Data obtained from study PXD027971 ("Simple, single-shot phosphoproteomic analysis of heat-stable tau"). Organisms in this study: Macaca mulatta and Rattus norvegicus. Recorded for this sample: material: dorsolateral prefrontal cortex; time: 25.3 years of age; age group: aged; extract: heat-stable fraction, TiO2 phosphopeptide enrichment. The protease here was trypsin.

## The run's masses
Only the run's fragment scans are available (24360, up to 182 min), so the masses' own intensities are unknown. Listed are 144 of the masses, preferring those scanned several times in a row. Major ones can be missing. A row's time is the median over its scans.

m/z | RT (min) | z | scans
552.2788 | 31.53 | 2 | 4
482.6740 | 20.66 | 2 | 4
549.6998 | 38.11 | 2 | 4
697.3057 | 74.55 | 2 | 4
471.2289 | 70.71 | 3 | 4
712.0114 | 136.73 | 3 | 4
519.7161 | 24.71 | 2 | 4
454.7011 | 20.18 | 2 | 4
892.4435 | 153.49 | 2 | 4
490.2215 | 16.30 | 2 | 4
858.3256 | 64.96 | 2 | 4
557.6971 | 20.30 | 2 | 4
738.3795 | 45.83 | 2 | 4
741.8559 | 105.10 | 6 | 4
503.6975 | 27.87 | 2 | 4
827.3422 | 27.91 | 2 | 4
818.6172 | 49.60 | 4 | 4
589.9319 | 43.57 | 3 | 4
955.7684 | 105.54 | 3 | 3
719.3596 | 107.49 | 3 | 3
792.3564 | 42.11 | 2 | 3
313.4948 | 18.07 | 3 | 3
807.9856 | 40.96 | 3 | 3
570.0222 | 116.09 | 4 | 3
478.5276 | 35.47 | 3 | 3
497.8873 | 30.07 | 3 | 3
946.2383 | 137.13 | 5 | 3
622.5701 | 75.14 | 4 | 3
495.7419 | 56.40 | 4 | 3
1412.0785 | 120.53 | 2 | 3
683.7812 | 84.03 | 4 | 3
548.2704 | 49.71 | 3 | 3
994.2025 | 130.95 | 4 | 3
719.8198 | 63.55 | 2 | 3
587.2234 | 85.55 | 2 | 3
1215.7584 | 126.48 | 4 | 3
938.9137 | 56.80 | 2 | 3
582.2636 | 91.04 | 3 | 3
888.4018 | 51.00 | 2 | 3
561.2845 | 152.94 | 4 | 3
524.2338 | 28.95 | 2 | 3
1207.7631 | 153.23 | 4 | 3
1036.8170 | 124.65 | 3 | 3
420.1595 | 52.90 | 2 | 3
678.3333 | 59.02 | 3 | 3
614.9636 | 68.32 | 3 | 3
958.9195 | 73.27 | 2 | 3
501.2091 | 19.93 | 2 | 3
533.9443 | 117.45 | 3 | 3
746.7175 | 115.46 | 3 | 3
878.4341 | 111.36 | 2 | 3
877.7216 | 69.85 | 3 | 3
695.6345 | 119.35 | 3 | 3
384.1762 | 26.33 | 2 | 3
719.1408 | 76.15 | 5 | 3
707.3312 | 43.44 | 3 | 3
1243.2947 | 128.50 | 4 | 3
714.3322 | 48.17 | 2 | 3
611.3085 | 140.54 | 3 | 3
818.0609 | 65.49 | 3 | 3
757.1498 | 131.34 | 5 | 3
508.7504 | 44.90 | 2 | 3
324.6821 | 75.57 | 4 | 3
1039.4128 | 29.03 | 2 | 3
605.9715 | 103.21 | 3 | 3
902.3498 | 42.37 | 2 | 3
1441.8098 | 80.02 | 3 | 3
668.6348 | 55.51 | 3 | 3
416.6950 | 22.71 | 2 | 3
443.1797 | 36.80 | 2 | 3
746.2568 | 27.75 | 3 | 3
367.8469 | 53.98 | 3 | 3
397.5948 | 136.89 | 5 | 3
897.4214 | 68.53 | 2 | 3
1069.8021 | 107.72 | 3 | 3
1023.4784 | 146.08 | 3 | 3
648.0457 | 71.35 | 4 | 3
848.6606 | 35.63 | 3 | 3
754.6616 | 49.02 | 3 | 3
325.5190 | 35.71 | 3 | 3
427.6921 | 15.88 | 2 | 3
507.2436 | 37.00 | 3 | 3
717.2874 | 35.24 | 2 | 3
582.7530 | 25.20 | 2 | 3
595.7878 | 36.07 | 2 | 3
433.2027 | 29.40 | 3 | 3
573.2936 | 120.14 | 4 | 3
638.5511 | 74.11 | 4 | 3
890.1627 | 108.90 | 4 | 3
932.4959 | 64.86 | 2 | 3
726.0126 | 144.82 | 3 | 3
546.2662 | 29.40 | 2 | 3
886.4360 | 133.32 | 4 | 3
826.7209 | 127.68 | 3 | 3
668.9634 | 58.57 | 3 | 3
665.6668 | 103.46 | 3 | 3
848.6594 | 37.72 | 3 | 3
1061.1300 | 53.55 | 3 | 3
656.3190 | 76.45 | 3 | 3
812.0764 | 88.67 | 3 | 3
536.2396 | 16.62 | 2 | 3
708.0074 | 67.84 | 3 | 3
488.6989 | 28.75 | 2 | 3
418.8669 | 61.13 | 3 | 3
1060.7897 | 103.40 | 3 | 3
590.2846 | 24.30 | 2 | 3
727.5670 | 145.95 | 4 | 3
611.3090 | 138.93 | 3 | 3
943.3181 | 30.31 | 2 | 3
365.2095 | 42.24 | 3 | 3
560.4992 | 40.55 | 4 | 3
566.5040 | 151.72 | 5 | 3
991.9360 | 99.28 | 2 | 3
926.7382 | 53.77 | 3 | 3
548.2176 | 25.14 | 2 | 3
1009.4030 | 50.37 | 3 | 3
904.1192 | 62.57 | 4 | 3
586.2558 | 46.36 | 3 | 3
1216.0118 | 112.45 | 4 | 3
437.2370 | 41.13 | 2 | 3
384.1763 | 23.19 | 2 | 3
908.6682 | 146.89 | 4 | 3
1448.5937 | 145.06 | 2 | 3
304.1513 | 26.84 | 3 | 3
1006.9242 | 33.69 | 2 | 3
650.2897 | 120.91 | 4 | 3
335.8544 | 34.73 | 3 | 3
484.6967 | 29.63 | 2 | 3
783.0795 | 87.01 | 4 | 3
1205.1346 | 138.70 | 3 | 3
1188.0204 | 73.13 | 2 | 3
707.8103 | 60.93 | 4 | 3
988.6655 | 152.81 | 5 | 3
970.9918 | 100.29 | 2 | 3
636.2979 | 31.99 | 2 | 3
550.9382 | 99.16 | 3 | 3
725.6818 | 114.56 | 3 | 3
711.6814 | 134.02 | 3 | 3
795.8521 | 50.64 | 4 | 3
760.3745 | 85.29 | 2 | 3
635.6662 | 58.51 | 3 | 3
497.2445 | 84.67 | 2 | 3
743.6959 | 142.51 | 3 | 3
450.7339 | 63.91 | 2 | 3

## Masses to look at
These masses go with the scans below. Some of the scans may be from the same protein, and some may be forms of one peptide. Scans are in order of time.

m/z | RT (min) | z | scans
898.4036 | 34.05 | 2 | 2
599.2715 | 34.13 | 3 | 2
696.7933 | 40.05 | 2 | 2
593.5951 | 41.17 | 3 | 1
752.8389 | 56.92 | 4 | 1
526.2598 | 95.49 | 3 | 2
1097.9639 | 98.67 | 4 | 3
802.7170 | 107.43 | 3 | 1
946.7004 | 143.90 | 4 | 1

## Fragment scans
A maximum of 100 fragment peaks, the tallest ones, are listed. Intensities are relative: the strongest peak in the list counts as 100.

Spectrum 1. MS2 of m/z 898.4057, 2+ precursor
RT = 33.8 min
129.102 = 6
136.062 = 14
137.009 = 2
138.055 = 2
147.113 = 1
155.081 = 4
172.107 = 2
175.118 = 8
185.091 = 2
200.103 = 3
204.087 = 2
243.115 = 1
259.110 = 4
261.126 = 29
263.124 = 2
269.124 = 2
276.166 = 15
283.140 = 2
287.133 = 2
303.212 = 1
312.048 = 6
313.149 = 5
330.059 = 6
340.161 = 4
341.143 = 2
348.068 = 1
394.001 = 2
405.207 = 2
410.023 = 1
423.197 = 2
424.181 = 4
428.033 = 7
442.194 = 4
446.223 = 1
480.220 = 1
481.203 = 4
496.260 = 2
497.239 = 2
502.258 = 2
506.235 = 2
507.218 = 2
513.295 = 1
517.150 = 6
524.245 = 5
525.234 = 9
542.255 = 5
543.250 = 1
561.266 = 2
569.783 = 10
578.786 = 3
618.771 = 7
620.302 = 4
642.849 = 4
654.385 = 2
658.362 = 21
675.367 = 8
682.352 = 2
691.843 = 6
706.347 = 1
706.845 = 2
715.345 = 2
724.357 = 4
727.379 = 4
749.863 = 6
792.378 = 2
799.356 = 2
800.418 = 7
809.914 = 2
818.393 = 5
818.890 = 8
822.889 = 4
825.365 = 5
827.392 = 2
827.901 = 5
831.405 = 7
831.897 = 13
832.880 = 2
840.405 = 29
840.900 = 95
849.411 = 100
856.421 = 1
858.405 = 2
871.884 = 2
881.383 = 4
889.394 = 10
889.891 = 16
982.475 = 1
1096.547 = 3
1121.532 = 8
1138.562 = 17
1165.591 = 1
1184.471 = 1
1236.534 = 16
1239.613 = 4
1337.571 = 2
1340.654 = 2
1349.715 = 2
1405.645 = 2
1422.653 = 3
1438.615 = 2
Peak annotations: y1 +R (175.118), y2 +T (276.166), y3 +E (405.207), y5 +PR (658.362), y6 +S[Phospho] (825.365), y10 (1236.534), y10++ (618.771), y11 +T (1337.571), b2 +QA (200.103), b3 +S (287.133), y6-H3PO4 (727.379), y7-H3PO4 (856.421), y10-H3PO4 (1138.562), y10-H3PO4++ (569.783), y11-H3PO4 (1239.613), y11-H3PO4++ (620.302), y12-H3PO4 (1340.654), y13-H3PO4++ (706.347), y14-H3PO4++ (749.863), b3-H2O (269.124), b4-H2O (340.161), b4-NH3 (341.143), b5-NH3 (442.194), b6-H2O (542.255), b14-H3PO4 (1422.653), a2 (172.107), prec-H3PO4++ (849.411), prec-H2O++ (889.394), prec-NH3++ (889.891), int(PG) (155.081), int(PGQ) (283.140), y13-H3PO4++ isotope (706.845)
Possible sequences: {"QASATTPGQES[Phospho]PRETR": 0.99}
Source protein: Zinc finger piccolo-type domain-containing protein (EGK_11633, G7MIM0)

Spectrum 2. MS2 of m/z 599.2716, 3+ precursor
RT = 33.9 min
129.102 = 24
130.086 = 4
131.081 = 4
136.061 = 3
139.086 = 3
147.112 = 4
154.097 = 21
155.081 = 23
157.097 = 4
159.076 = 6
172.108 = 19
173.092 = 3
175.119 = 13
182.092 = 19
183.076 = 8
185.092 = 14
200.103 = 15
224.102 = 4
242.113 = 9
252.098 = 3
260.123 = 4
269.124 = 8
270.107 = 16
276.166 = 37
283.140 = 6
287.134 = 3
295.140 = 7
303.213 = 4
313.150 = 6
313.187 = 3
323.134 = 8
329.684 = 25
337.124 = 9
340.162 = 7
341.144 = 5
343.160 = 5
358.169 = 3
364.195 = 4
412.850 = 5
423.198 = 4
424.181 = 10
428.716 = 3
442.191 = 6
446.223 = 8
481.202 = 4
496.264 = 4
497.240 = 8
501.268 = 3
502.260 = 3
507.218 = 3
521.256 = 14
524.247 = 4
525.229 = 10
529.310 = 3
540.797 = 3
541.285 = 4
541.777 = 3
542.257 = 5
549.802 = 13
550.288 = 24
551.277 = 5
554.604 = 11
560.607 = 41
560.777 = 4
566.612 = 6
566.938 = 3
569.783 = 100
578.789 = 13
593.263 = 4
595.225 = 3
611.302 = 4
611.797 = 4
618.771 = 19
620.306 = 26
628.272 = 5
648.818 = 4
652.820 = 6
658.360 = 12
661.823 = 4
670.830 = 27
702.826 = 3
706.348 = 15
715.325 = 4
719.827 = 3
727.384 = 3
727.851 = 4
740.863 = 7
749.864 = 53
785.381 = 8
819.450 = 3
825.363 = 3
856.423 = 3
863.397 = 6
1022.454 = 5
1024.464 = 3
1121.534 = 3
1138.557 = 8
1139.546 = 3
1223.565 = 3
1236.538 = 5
Same neutral mass as scan 1, at another charge and at about the same time. The peaks in common include scan 1's b2, b3, y1, y2, y5, y6, y10 and y10++.
Peak annotations: y1 +R (175.119), y2 +T (276.166), y5 +PRE (658.360), y5++ (329.684), y6 +S[Phospho] (825.363), y10 (1236.538), y10++ (618.771), y12++ +TT (719.827), b2 +QA (200.103), b3 +S (287.134), b4 +A (358.169), y6-H3PO4 (727.384), y6-H3PO4++ (364.195), y7-H3PO4 (856.423), y7-H3PO4++ (428.716), y9-H3PO4++ (521.256), y10-H3PO4 (1138.557), y10-H3PO4++ (569.783), y11-H3PO4++ (620.306), y12-H3PO4++ (670.830), y13-H3PO4++ (706.348), y14-H3PO4++ (749.864), y15-H3PO4++ (785.381), b2-H2O (182.092), b2-NH3 (183.076), b3-H2O (269.124), b3-NH3 (270.107), b4-H2O (340.162), b4-NH3 (341.144), b5-NH3 (442.191), b6-H2O (542.257), a2 (172.108), prec-H3PO4+++ (566.612), prec-H2O+++ (593.263), int(AS-CO) (131.081), int(PG) (155.081), int(AS) (159.076), int(AT) (173.092), int(SAT-H2O) (242.113), int(SAT) (260.123), int(PGQ) (283.140)
Possible sequences: {"QASATTPGQES[Phospho]PRETR": 0.99}
Source protein: Zinc finger piccolo-type domain-containing protein (EGK_11633, G7MIM0)

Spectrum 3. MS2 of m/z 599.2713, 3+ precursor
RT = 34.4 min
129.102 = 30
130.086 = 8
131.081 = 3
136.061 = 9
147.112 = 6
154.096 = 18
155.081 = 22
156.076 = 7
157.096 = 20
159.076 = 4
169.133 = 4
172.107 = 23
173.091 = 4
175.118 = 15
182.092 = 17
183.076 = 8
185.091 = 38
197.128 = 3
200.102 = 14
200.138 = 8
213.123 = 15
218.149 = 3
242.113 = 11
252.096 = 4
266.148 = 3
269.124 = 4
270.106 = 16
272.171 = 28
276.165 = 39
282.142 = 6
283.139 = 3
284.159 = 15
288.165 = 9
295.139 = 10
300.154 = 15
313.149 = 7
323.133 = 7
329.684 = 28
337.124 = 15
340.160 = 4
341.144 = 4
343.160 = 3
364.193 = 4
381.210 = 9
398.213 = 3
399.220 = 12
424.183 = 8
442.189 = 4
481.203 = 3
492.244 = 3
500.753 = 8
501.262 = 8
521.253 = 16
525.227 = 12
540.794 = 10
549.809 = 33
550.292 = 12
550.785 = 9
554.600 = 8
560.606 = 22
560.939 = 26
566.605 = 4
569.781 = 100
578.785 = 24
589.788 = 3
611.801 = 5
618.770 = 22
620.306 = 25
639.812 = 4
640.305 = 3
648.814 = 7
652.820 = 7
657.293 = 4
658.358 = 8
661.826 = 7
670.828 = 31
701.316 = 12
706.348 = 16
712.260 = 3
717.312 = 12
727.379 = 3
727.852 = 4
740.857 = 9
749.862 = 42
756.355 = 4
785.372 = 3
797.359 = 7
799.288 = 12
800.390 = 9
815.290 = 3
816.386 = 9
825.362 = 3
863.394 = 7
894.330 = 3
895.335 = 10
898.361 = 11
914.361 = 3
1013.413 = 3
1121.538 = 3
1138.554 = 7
The same precursor as scan 2. Shared peaks include that scan's b2, y1, y2, y5, y5++, y6 and y10++.
Peak annotations: y1 +R (175.118), y2 +T (276.165), y5 +PRE (658.358), y5++ (329.684), y6 +S[Phospho] (825.362), y10++ (618.770), b2 +QA (200.102), y6-H3PO4 (727.379), y6-H3PO4++ (364.193), y9-H3PO4++ (521.253), y10-H3PO4 (1138.554), y10-H3PO4++ (569.781), y11-H3PO4++ (620.306), y12-H3PO4++ (670.828), y13-H3PO4++ (706.348), y14-H3PO4++ (749.862), b2-H2O (182.092), b2-NH3 (183.076), b3-H2O (269.124), b3-NH3 (270.106), b4-H2O (340.160), b4-NH3 (341.144), b5-NH3 (442.189), a2 (172.107), prec-H3PO4+++ (566.605), int(TTP-H2O) (282.142), int(PGQ) (283.139), int(TTP) (300.154)
Possible sequences: {"QASATTPGQES[Phospho]PRETR": 0.99}
Source protein: Zinc finger piccolo-type domain-containing protein (EGK_11633, G7MIM0)

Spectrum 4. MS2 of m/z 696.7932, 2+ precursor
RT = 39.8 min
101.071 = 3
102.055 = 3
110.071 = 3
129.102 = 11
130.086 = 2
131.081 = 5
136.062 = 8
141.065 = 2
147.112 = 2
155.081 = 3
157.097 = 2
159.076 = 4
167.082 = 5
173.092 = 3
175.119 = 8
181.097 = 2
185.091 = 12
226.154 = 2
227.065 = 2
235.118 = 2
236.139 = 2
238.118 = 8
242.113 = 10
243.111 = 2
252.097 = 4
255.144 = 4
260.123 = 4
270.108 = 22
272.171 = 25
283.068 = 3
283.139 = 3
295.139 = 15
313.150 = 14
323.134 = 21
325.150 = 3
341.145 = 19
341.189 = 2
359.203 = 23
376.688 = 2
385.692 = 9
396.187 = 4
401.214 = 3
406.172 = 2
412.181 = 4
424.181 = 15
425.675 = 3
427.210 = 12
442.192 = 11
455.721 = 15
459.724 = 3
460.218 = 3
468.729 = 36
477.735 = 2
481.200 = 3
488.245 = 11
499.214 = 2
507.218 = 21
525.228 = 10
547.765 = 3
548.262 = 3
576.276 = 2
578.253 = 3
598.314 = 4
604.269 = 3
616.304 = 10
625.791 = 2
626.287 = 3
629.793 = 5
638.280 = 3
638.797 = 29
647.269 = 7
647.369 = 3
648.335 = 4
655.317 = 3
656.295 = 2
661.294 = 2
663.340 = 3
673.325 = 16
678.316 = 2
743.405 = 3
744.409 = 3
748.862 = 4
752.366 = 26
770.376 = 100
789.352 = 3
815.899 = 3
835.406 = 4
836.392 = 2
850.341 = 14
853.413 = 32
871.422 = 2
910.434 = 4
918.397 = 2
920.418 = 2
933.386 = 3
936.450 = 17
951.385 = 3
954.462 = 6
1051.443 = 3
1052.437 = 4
Peak annotations: y1 +R (175.119), y2 +P (272.171), y3 +S (359.203), y4 +E (488.245), y5 +Q (616.304), y6 +G (673.325), y7 +P (770.376), y7++ (385.692), y8 +T[Phospho] (951.385), y9 +T (1052.437), b3 +[Gln->pyro-Glu]-QAS (270.108), b4 +A (341.145), b5 +T (442.192), y2-NH3 (255.144), y3-H2O (341.189), y6-H2O (655.317), y6-NH3 (656.295), y7-H2O (752.366), y7-H2O++ (376.688), y8-H3PO4 (853.413), y8-H2O (933.386), y8-H3PO4++ (427.210), y9-H3PO4 (954.462), y9-H3PO4++ (477.735), b3-H2O (252.097), b4-H2O (323.134), b5-H2O (424.181), b6-H3PO4 (525.228), a2 (155.081), a3 (242.113), a4 (313.150), int(AS-CO) (131.081), int(AS-H2O) (141.065), int(SP-CO) (157.097), int(AS) (159.076), int(SP-H2O) (167.082), int(AT) (173.092), int(SP) (185.091), int(SAT) (260.123), int(TT[Phospho]) (283.068), int(PGQ) (283.139), int(PGQE) (412.181), int(PGQES) (499.214), Q immonium (101.071), E immonium (102.055)
Possible sequences: {"[Gln->pyro-Glu]-QASATT[Phospho]PGQESPR": 0.99}
Source protein: Zinc finger piccolo-type domain-containing protein (EGK_11633, G7MIM0)

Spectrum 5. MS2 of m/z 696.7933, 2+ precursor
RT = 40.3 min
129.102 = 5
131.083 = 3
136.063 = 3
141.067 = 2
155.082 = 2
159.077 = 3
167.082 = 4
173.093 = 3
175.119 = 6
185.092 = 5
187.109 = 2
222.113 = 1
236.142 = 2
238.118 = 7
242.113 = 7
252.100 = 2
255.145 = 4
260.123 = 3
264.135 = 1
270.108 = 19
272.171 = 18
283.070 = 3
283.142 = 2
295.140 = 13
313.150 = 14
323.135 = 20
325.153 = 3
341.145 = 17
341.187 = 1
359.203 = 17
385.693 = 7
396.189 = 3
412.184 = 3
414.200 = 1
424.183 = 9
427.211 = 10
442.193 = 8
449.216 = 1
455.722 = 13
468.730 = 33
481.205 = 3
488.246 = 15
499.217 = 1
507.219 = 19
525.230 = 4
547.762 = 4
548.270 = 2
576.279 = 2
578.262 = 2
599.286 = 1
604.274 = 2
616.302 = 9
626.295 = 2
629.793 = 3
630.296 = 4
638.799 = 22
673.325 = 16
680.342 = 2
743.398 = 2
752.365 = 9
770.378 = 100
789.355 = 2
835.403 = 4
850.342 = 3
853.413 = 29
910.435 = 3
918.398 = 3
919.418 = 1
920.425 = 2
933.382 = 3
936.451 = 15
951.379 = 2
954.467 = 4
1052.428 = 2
The same precursor as scan 4. Shared peaks include scan 4's y1, y2, y3, y4, y5, y6, y7 and y7++.
Peak annotations: y1 +R (175.119), y2 +P (272.171), y3 +S (359.203), y4 +E (488.246), y5 +Q (616.302), y6 +G (673.325), y7 +P (770.378), y7++ (385.693), b3 +[Gln->pyro-Glu]-QAS (270.108), b4 +A (341.145), b5 +T (442.193), y2-NH3 (255.145), y7-H2O (752.365), y8-H3PO4 (853.413), y8-H2O (933.382), y8-H3PO4++ (427.211), y9-H3PO4 (954.467), b3-H2O (252.100), b4-H2O (323.135), b5-H2O (424.183), b6-H3PO4 (525.230), a2 (155.082), a3 (242.113), a4 (313.150), a5 (414.200), int(AS-CO) (131.083), int(AS-H2O) (141.067), int(AS) (159.077), int(SP-H2O) (167.082), int(AT) (173.093), int(SP) (185.092), int(SAT) (260.123), int(TT[Phospho]) (283.070), int(PGQ) (283.142), int(PGQE) (412.184), int(PGQES) (499.217)
Possible sequences: {"[Gln->pyro-Glu]-QASATT[Phospho]PGQESPR": 0.99}
Source protein: Zinc finger piccolo-type domain-containing protein (EGK_11633, G7MIM0)

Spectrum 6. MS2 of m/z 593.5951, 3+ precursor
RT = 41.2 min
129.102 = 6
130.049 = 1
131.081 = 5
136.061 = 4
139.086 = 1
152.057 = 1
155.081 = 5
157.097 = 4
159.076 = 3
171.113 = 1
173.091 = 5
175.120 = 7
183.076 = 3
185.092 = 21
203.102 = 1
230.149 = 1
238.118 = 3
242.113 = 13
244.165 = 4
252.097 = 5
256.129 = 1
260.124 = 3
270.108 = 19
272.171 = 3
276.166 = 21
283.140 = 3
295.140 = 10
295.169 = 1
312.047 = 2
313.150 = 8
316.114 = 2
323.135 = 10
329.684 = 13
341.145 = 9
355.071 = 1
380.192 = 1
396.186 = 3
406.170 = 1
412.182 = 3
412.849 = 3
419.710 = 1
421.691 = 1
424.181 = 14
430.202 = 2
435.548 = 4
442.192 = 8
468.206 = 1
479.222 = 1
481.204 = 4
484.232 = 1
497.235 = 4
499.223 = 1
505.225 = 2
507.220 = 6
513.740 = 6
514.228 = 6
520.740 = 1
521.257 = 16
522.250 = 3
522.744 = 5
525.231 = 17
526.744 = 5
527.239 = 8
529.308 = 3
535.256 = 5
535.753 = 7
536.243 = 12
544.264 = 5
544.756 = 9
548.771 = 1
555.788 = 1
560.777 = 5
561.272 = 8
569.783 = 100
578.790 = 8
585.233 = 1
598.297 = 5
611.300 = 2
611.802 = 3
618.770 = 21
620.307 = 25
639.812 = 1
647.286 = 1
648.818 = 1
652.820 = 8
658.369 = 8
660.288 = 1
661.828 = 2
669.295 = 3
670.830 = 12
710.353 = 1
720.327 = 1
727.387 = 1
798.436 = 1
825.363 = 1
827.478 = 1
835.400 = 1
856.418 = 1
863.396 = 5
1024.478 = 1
Compared with scan 3, the neutral mass is about 17.03 Da lighter. The peaks in common include scan 3's y1, y2, y5++ and y10++. Shifted by that mass: scan 3's b2 to 183.076.
Peak annotations: y1 +R (175.120), y2 +T (276.166), y5++ +PRE (329.684), y10++ (618.770), y11++ +T (669.295), b2 +[Gln->pyro-Glu]-QA (183.076), b3 +S (270.108), b4 +A (341.145), b5 +T (442.192), y6-H3PO4 (727.387), y7-H3PO4 (856.418), y9-H3PO4++ (521.257), y10-H3PO4++ (569.783), y11-H3PO4++ (620.307), y11-H2O++ (660.288), y12-H3PO4++ (670.830), b3-H2O (252.097), b4-H2O (323.135), b5-H2O (424.181), b6-H2O (525.231), a2 (155.081), a3 (242.113), a4 (313.150), int(AS-CO) (131.081), int(AS) (159.076), int(AT) (173.091), int(TT-H2O) (185.092), int(TT) (203.102), int(TPG-H2O) (238.118), int(TPG) (256.129), int(SAT) (260.124), int(PGQ) (283.140), int(PGQE) (412.182)
Possible sequences: {"[Gln->pyro-Glu]-QASATTPGQES[Phospho]PRETR": 0.99}
Source protein: Zinc finger piccolo-type domain-containing protein (EGK_11633, G7MIM0)

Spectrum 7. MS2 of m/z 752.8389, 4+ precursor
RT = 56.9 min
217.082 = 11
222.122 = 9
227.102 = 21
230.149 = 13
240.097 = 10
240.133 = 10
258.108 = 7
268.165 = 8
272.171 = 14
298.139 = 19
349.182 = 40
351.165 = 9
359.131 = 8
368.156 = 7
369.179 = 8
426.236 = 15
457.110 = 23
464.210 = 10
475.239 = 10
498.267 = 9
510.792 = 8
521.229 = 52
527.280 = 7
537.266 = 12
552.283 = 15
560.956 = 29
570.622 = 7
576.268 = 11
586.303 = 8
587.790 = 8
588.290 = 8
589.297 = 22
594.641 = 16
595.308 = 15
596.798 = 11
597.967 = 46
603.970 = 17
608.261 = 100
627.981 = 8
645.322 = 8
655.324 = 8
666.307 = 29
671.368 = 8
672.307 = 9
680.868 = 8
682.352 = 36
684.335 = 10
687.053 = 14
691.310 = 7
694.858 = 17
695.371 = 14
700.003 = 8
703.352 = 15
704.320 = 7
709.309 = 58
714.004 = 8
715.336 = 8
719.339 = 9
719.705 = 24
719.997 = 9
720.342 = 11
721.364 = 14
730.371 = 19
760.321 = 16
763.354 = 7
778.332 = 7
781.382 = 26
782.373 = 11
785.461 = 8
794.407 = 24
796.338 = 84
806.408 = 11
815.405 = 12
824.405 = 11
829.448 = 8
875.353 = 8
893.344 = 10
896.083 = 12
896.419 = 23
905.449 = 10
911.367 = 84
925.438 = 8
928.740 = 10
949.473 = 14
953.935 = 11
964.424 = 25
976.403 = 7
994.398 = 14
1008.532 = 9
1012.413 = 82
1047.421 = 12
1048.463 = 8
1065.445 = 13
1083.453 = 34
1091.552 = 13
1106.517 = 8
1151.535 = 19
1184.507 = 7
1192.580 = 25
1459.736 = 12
Peak annotations: y3 +SSR (349.182), y4 +D (464.210), y5 +G (521.229), y6 +S (608.261), y7 +T (709.309), y8 +S (796.338), y9 +D (911.367), y10 +T (1012.413), y11 +A (1083.453), y12 +T (1184.507), b3 +[Gln->pyro-Glu]-QEK (369.179), b5 +PA (537.266), b6 +E (666.307), b7 +K (794.407), b11 (1192.580), b11++ (596.798), b12++ +P (645.322), b13++ +V (694.858), b14 +A (1459.736), b14++ (730.371), b20+++ (700.003), y7-H2O (691.310), y8-H2O (778.332), y10-H2O (994.398), y11-H2O (1065.445), b3-H2O (351.165), b11-H2O++ (587.790), b11-NH3++ (588.290), b14-H2O++ (721.364), b16-H3PO4++ (815.405), int(TD) (217.082), int(PVA) (268.165), int(PAE) (298.139), int(EKPA) (426.236), int(PAETPV) (595.308)
Possible sequences: {"[Gln->pyro-Glu]-QEKPAEKPAETPVATS[Phospho]PTATDSTSGDSSR": 0.85, "[Gln->pyro-Glu]-QEKPAEKPAETPVAT[Phospho]SPTATDSTSGDSSR": 0.10}
Source protein: UV excision repair protein RAD23 (RAD23B, H9YX93)

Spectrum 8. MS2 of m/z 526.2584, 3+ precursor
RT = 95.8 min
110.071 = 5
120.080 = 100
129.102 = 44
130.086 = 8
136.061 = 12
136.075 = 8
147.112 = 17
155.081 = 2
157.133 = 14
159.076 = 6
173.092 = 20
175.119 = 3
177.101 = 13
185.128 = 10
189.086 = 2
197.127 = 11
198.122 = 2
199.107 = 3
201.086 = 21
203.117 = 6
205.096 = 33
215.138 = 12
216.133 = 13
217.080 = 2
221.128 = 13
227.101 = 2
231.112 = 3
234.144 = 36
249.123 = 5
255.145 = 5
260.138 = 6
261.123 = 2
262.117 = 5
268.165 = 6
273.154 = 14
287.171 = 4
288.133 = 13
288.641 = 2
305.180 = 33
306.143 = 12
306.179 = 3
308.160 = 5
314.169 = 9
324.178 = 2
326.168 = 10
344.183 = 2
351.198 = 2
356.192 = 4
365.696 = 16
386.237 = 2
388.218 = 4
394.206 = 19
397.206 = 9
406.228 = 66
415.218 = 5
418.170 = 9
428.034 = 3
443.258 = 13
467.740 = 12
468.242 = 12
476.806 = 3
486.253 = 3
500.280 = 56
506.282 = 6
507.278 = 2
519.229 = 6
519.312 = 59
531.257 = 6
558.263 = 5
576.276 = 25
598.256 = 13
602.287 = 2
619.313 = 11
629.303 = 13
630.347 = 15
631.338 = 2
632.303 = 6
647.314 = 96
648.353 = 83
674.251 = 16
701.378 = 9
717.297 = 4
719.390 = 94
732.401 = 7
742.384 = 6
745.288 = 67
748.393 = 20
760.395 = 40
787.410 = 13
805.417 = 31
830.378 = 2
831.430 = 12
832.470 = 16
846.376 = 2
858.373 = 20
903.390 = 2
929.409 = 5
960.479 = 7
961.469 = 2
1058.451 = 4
Peak annotations: y1 +K (147.112), y2 +S (234.144), y3 +A (305.180), y4 +T (406.228), y5 +I (519.312), y6 +E (648.353), y7 +A (719.390), y8 +L (832.470), b3 +KTG (287.171), b6 +S[Phospho]YG (674.251), b7 +A (745.288), b8 +L (858.373), b9 +A (929.409), b10 +E (1058.451), y1-H2O (129.102), y1-NH3 (130.086), y2-H2O (216.133), y4-H2O (388.218), y6-H2O (630.347), y7-H2O (701.378), y9-H2O++ (443.258), b4-H3PO4 (356.192), b6-H3PO4 (576.276), b6-H3PO4++ (288.641), b7-H3PO4 (647.314), b8-H3PO4 (760.395), b9-H3PO4 (831.430), b10-H3PO4 (960.479), a7 (717.297), a8 (830.378), int(TA-H2O) (155.081), int(AL-CO) (157.133), int(TG) (159.076), int(TA) (173.092), int(AL) (185.128), int(IT-H2O) (197.127), int(AE) (201.086), int(IT) (215.138), int(LAE) (314.169), int(AEIT) (415.218), Y immonium (136.075)
Possible sequences: {"KTGS[Phospho]YGALAEITASK": 0.75, "KT[Phospho]GSYGALAEITASK": 0.20}
Source protein: Protein phosphatase 1 regulatory subunit (PPP1R12A, I0FRY0)

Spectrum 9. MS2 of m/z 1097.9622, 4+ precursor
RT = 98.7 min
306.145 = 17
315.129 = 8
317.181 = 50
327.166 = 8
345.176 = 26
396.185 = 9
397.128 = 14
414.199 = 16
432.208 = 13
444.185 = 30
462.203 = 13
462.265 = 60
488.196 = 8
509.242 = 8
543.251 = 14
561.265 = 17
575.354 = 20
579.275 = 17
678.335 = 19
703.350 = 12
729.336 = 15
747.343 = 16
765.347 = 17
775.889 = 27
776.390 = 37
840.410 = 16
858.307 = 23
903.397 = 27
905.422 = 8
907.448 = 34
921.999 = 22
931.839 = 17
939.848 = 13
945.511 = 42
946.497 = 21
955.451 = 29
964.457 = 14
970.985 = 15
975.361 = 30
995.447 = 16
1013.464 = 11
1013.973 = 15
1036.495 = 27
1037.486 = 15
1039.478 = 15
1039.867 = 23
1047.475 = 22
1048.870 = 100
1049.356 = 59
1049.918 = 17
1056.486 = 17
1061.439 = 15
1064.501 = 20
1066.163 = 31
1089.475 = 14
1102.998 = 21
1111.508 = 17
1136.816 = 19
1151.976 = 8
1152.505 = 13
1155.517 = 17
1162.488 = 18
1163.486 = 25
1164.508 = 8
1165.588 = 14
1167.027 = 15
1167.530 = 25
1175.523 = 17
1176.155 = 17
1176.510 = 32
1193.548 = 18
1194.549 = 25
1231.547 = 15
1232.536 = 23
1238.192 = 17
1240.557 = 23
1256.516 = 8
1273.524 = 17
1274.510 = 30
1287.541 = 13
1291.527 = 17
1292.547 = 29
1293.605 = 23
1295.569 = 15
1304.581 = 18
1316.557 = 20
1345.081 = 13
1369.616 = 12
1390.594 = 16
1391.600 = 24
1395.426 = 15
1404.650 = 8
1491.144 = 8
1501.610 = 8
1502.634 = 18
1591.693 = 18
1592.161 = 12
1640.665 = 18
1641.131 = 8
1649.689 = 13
Peak annotations: y4 (462.265), y6 +TD (678.335), y8 +TQ (907.448), y9 +E (1036.495), y14++ (775.889), y15++ +E (840.410), y17++ +TE (955.451), b4 (345.176), b5 +S (432.208), b6 +F (579.275), b7 +W (765.347), y19-H3PO4++ (1047.475), y20-H3PO4++ (1111.508), y20-NH3++ (1151.976), y21-H3PO4++ (1175.523), b4-H2O (327.166), b5-H2O (414.199), b6-H2O (561.265), b7-H2O (747.343), a4 (317.181), y14++ isotope (776.390)
Possible sequences: {"STGVSFWTQDSDENEQEQQS[Phospho]DTEEGSNKKETQTDSISR selected as M+1": 0.50, "STGVSFWTQDS[Phospho]DENEQEQQSDTEEGSNKKETQTDSISR selected as M+1": 0.15, "STGVSFWTQDSDENEQEQQSDT[Phospho]EEGSNKKETQTDSISR selected as M+1": 0.10}
Source protein: Protein phosphatase 1 regulatory subunit (PPP1R12A, I0FRY0), if the peptide is right

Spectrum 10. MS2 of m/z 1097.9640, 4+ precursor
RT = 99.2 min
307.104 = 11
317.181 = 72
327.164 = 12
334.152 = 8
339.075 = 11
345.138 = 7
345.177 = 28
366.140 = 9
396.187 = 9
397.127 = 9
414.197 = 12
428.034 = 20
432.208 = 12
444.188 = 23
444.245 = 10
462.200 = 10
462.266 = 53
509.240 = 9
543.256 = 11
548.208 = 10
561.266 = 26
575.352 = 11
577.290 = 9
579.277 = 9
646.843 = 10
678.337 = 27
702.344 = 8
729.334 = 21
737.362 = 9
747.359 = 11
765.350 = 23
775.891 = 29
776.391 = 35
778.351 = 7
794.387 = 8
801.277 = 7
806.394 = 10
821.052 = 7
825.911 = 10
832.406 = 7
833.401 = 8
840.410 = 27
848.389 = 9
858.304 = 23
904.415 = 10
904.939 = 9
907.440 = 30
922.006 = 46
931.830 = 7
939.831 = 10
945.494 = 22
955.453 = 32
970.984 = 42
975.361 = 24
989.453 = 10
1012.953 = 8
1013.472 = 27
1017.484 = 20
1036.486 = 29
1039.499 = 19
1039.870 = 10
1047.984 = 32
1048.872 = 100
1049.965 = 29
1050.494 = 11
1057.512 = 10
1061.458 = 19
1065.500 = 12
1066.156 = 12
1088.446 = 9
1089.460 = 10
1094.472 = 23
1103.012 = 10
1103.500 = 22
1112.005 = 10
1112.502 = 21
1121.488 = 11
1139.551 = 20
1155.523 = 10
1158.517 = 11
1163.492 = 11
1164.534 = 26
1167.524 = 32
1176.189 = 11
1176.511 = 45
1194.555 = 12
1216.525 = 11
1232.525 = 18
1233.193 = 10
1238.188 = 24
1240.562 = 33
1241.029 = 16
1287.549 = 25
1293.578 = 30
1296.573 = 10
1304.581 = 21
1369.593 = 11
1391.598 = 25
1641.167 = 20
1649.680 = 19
Peak annotations: y4 (462.266), y5 +D (577.290), y6 +T (678.337), y7 +Q (806.394), y8 +T (907.440), y9 +E (1036.486), y11++ +KK (646.843), y14++ +GSN (775.891), y15++ +E (840.410), y16++ +E (904.939), y17++ +T (955.453), y18++ +D (1012.953), b4 (345.177), b5 +S (432.208), b6 +F (579.277), b7 +W (765.350), y19-NH3++ (1047.984), y20-NH3++ (1112.005), y22-NH3++ (1240.562), y23-NH3++ (1304.581), b4-H2O (327.164), b5-H2O (414.197), b6-H2O (561.266), b8-H2O (848.389), a4 (317.181), a7 (737.362), int(TQD) (345.138), y14++ isotope (776.391), y20-NH3++ isotope (1112.502)
Possible sequences: {"STGVSFWTQDS[Phospho]DENEQEQQSDTEEGSNKKETQTDSISR selected as M+1": 0.50, "STGVSFWTQDSDENEQEQQS[Phospho]DTEEGSNKKETQTDSISR selected as M+1": 0.25, "STGVSFWT[Phospho]QDSDENEQEQQSDTEEGSNKKETQTDSISR selected as M+1": 0.10}
Source protein: Protein phosphatase 1 regulatory subunit (PPP1R12A, I0FRY0)

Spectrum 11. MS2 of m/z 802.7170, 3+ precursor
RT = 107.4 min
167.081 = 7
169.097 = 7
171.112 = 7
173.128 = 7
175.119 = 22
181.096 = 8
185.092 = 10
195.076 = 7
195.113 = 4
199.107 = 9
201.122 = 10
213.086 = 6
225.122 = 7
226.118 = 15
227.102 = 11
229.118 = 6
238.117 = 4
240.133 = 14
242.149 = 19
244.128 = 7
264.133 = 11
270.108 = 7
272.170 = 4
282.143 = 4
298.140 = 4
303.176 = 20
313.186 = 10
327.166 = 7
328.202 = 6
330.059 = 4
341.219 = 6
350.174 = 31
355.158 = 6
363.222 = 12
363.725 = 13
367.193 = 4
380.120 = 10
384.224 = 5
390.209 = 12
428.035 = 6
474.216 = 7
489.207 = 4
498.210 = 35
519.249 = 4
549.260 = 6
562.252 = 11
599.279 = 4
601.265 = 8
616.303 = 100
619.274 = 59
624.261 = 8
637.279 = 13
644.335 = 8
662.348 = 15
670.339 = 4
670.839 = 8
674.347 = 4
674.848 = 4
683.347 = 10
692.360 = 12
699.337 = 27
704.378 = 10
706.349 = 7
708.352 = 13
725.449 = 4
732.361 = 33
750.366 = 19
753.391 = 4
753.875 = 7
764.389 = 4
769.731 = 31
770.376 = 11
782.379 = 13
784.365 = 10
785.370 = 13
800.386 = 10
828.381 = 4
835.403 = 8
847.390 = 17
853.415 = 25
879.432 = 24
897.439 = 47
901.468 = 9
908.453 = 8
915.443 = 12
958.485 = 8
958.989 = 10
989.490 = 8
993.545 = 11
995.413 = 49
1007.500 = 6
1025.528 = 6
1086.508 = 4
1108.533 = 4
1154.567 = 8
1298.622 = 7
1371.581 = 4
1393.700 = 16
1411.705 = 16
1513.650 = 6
Peak annotations: y1 +R (175.119), y2 +Q (303.176), y4 +SE (519.249), y5 +P (616.303), y8 +PTT[Phospho] (995.413), y8++ (498.210), b4 (474.216), b5 +Y (637.279), b6 +I (750.366), b8 +KE (1007.500), b9 +F (1154.567), b11 +GS (1298.622), b12 +L (1411.705), b12++ (706.349), y5-NH3 (599.279), y6-H3PO4 (699.337), y6-H3PO4++ (350.174), y7-H3PO4 (800.386), y8-H3PO4 (897.439), y8-H2O++ (489.207), b2-H2O (213.086), b5-H2O (619.274), b8-H2O (989.490), b12-H2O (1393.700), int(PS-H2O) (167.081), int(PT-CO) (171.112), int(SL-CO) (173.128), int(PT-H2O) (181.096), int(PS) (185.092), int(PT) (199.107), int(SL) (201.122), int(DK) (244.128), int(PTT[Phospho]) (380.120)
Possible sequences: {"ETDKYIKEFGSLPTT[Phospho]PSEQR": 0.90}
Source protein: Syntaxin-7 (STX7, F7ATP9)

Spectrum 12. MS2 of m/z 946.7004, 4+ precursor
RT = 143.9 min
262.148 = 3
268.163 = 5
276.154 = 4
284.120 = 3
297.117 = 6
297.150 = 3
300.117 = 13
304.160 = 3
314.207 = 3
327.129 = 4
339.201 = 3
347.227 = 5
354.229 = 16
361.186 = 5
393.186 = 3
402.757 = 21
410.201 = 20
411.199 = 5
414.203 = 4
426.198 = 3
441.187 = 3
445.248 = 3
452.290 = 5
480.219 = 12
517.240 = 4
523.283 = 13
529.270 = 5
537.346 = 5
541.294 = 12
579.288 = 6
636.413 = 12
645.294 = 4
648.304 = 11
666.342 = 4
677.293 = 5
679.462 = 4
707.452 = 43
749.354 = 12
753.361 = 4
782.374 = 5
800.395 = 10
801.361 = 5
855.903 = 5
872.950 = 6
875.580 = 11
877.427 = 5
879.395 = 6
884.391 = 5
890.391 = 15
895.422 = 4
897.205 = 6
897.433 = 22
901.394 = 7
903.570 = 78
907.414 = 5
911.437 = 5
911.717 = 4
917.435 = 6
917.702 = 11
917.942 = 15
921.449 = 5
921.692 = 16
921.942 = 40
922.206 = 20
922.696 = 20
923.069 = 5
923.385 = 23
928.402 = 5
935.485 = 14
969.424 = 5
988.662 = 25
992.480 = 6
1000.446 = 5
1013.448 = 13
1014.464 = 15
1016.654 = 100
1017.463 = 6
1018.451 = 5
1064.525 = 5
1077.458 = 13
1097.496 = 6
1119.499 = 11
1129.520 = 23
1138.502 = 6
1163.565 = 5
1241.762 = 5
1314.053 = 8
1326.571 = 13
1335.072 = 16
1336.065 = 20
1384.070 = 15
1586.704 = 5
Peak annotations: y3 +SMR (393.186), y4 +S (480.219), y5 +V (579.288), y24++ (1384.070), b5 (537.346), b6 +V (636.413), b7 +A (707.452), b7++ (354.229), b8++ +P (402.757), b9 +V (903.570), b9++ (452.290), b10 +L (1016.654), b13 +PGA (1241.762), y6-H3PO4 (648.304), y7-H3PO4 (749.354), y9-H3PO4 (1014.464), y17-H3PO4++ (969.424), y24-H3PO4++ (1335.072), a9 (875.580), a10 (988.662), int(PGI) (268.163), int(LPGA) (339.201), int(PGAYQ) (517.240), int(PGAYQQ) (645.294)
Possible sequences: {"RPGIIVAPVLPGAYQQSHSQGYGYMHQTS[Phospho]VSSMR selected as M+1": 0.50, "RPGIIVAPVLPGAYQQSHS[Phospho]QGYGYMHQTSVSSMR selected as M+1": 0.15, "RPGIIVAPVLPGAYQQSHSQGYGYMHQT[Phospho]SVSSMR selected as M+1": 0.05}
Source protein: LIM and SH3 domain protein 1 (NEBL, A0A1D5RAK7), if the peptide is right

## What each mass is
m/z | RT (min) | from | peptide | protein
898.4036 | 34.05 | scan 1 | QASATTPGQES[Phospho]PRETR | Zinc finger piccolo-type domain-containing protein (G7MIM0)
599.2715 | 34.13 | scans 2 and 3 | QASATTPGQES[Phospho]PRETR | Zinc finger piccolo-type domain-containing protein (G7MIM0)
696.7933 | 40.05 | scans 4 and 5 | [Gln->pyro-Glu]-QASATT[Phospho]PGQESPR | Zinc finger piccolo-type domain-containing protein (G7MIM0)
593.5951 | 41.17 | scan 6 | [Gln->pyro-Glu]-QASATTPGQES[Phospho]PRETR | Zinc finger piccolo-type domain-containing protein (G7MIM0)
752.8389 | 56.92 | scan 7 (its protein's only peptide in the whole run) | [Gln->pyro-Glu]-QEKPAEKPAETPVATS[Phospho]PTATDSTSGDSSR (site uncertain) | RAD23B (rests on one peptide)
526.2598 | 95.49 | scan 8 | KTGS[Phospho]YGALAEITASK (site uncertain) | PPP1R12A
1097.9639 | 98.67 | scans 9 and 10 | STGVSFWTQDS[Phospho]DENEQEQQSDTEEGSNKKETQTDSISR selected as M+1 (site uncertain) | PPP1R12A
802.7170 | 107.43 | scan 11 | ETDKYIKEFGSLPTT[Phospho]PSEQR | STX7
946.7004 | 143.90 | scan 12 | RPGIIVAPVLPGAYQQSHSQGYGYMHQTS[Phospho]VSSMR selected as M+1 (uncertain) | NEBL, if the peptide is right

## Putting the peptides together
- Scans 1, 2, 3, 4, 5 and 6: 2 peptides of Zinc finger piccolo-type domain-containing protein (EGK_11633, G7MIM0). These scans cover residues 70-85 of its 4131 residues.
- Scans 8 and 10: 2 peptides of Protein phosphatase 1 regulatory subunit (PPP1R12A, I0FRY0). These scans cover residues 442-456 and 851-888 of its 1029 residues. Scan 9 may belong here too.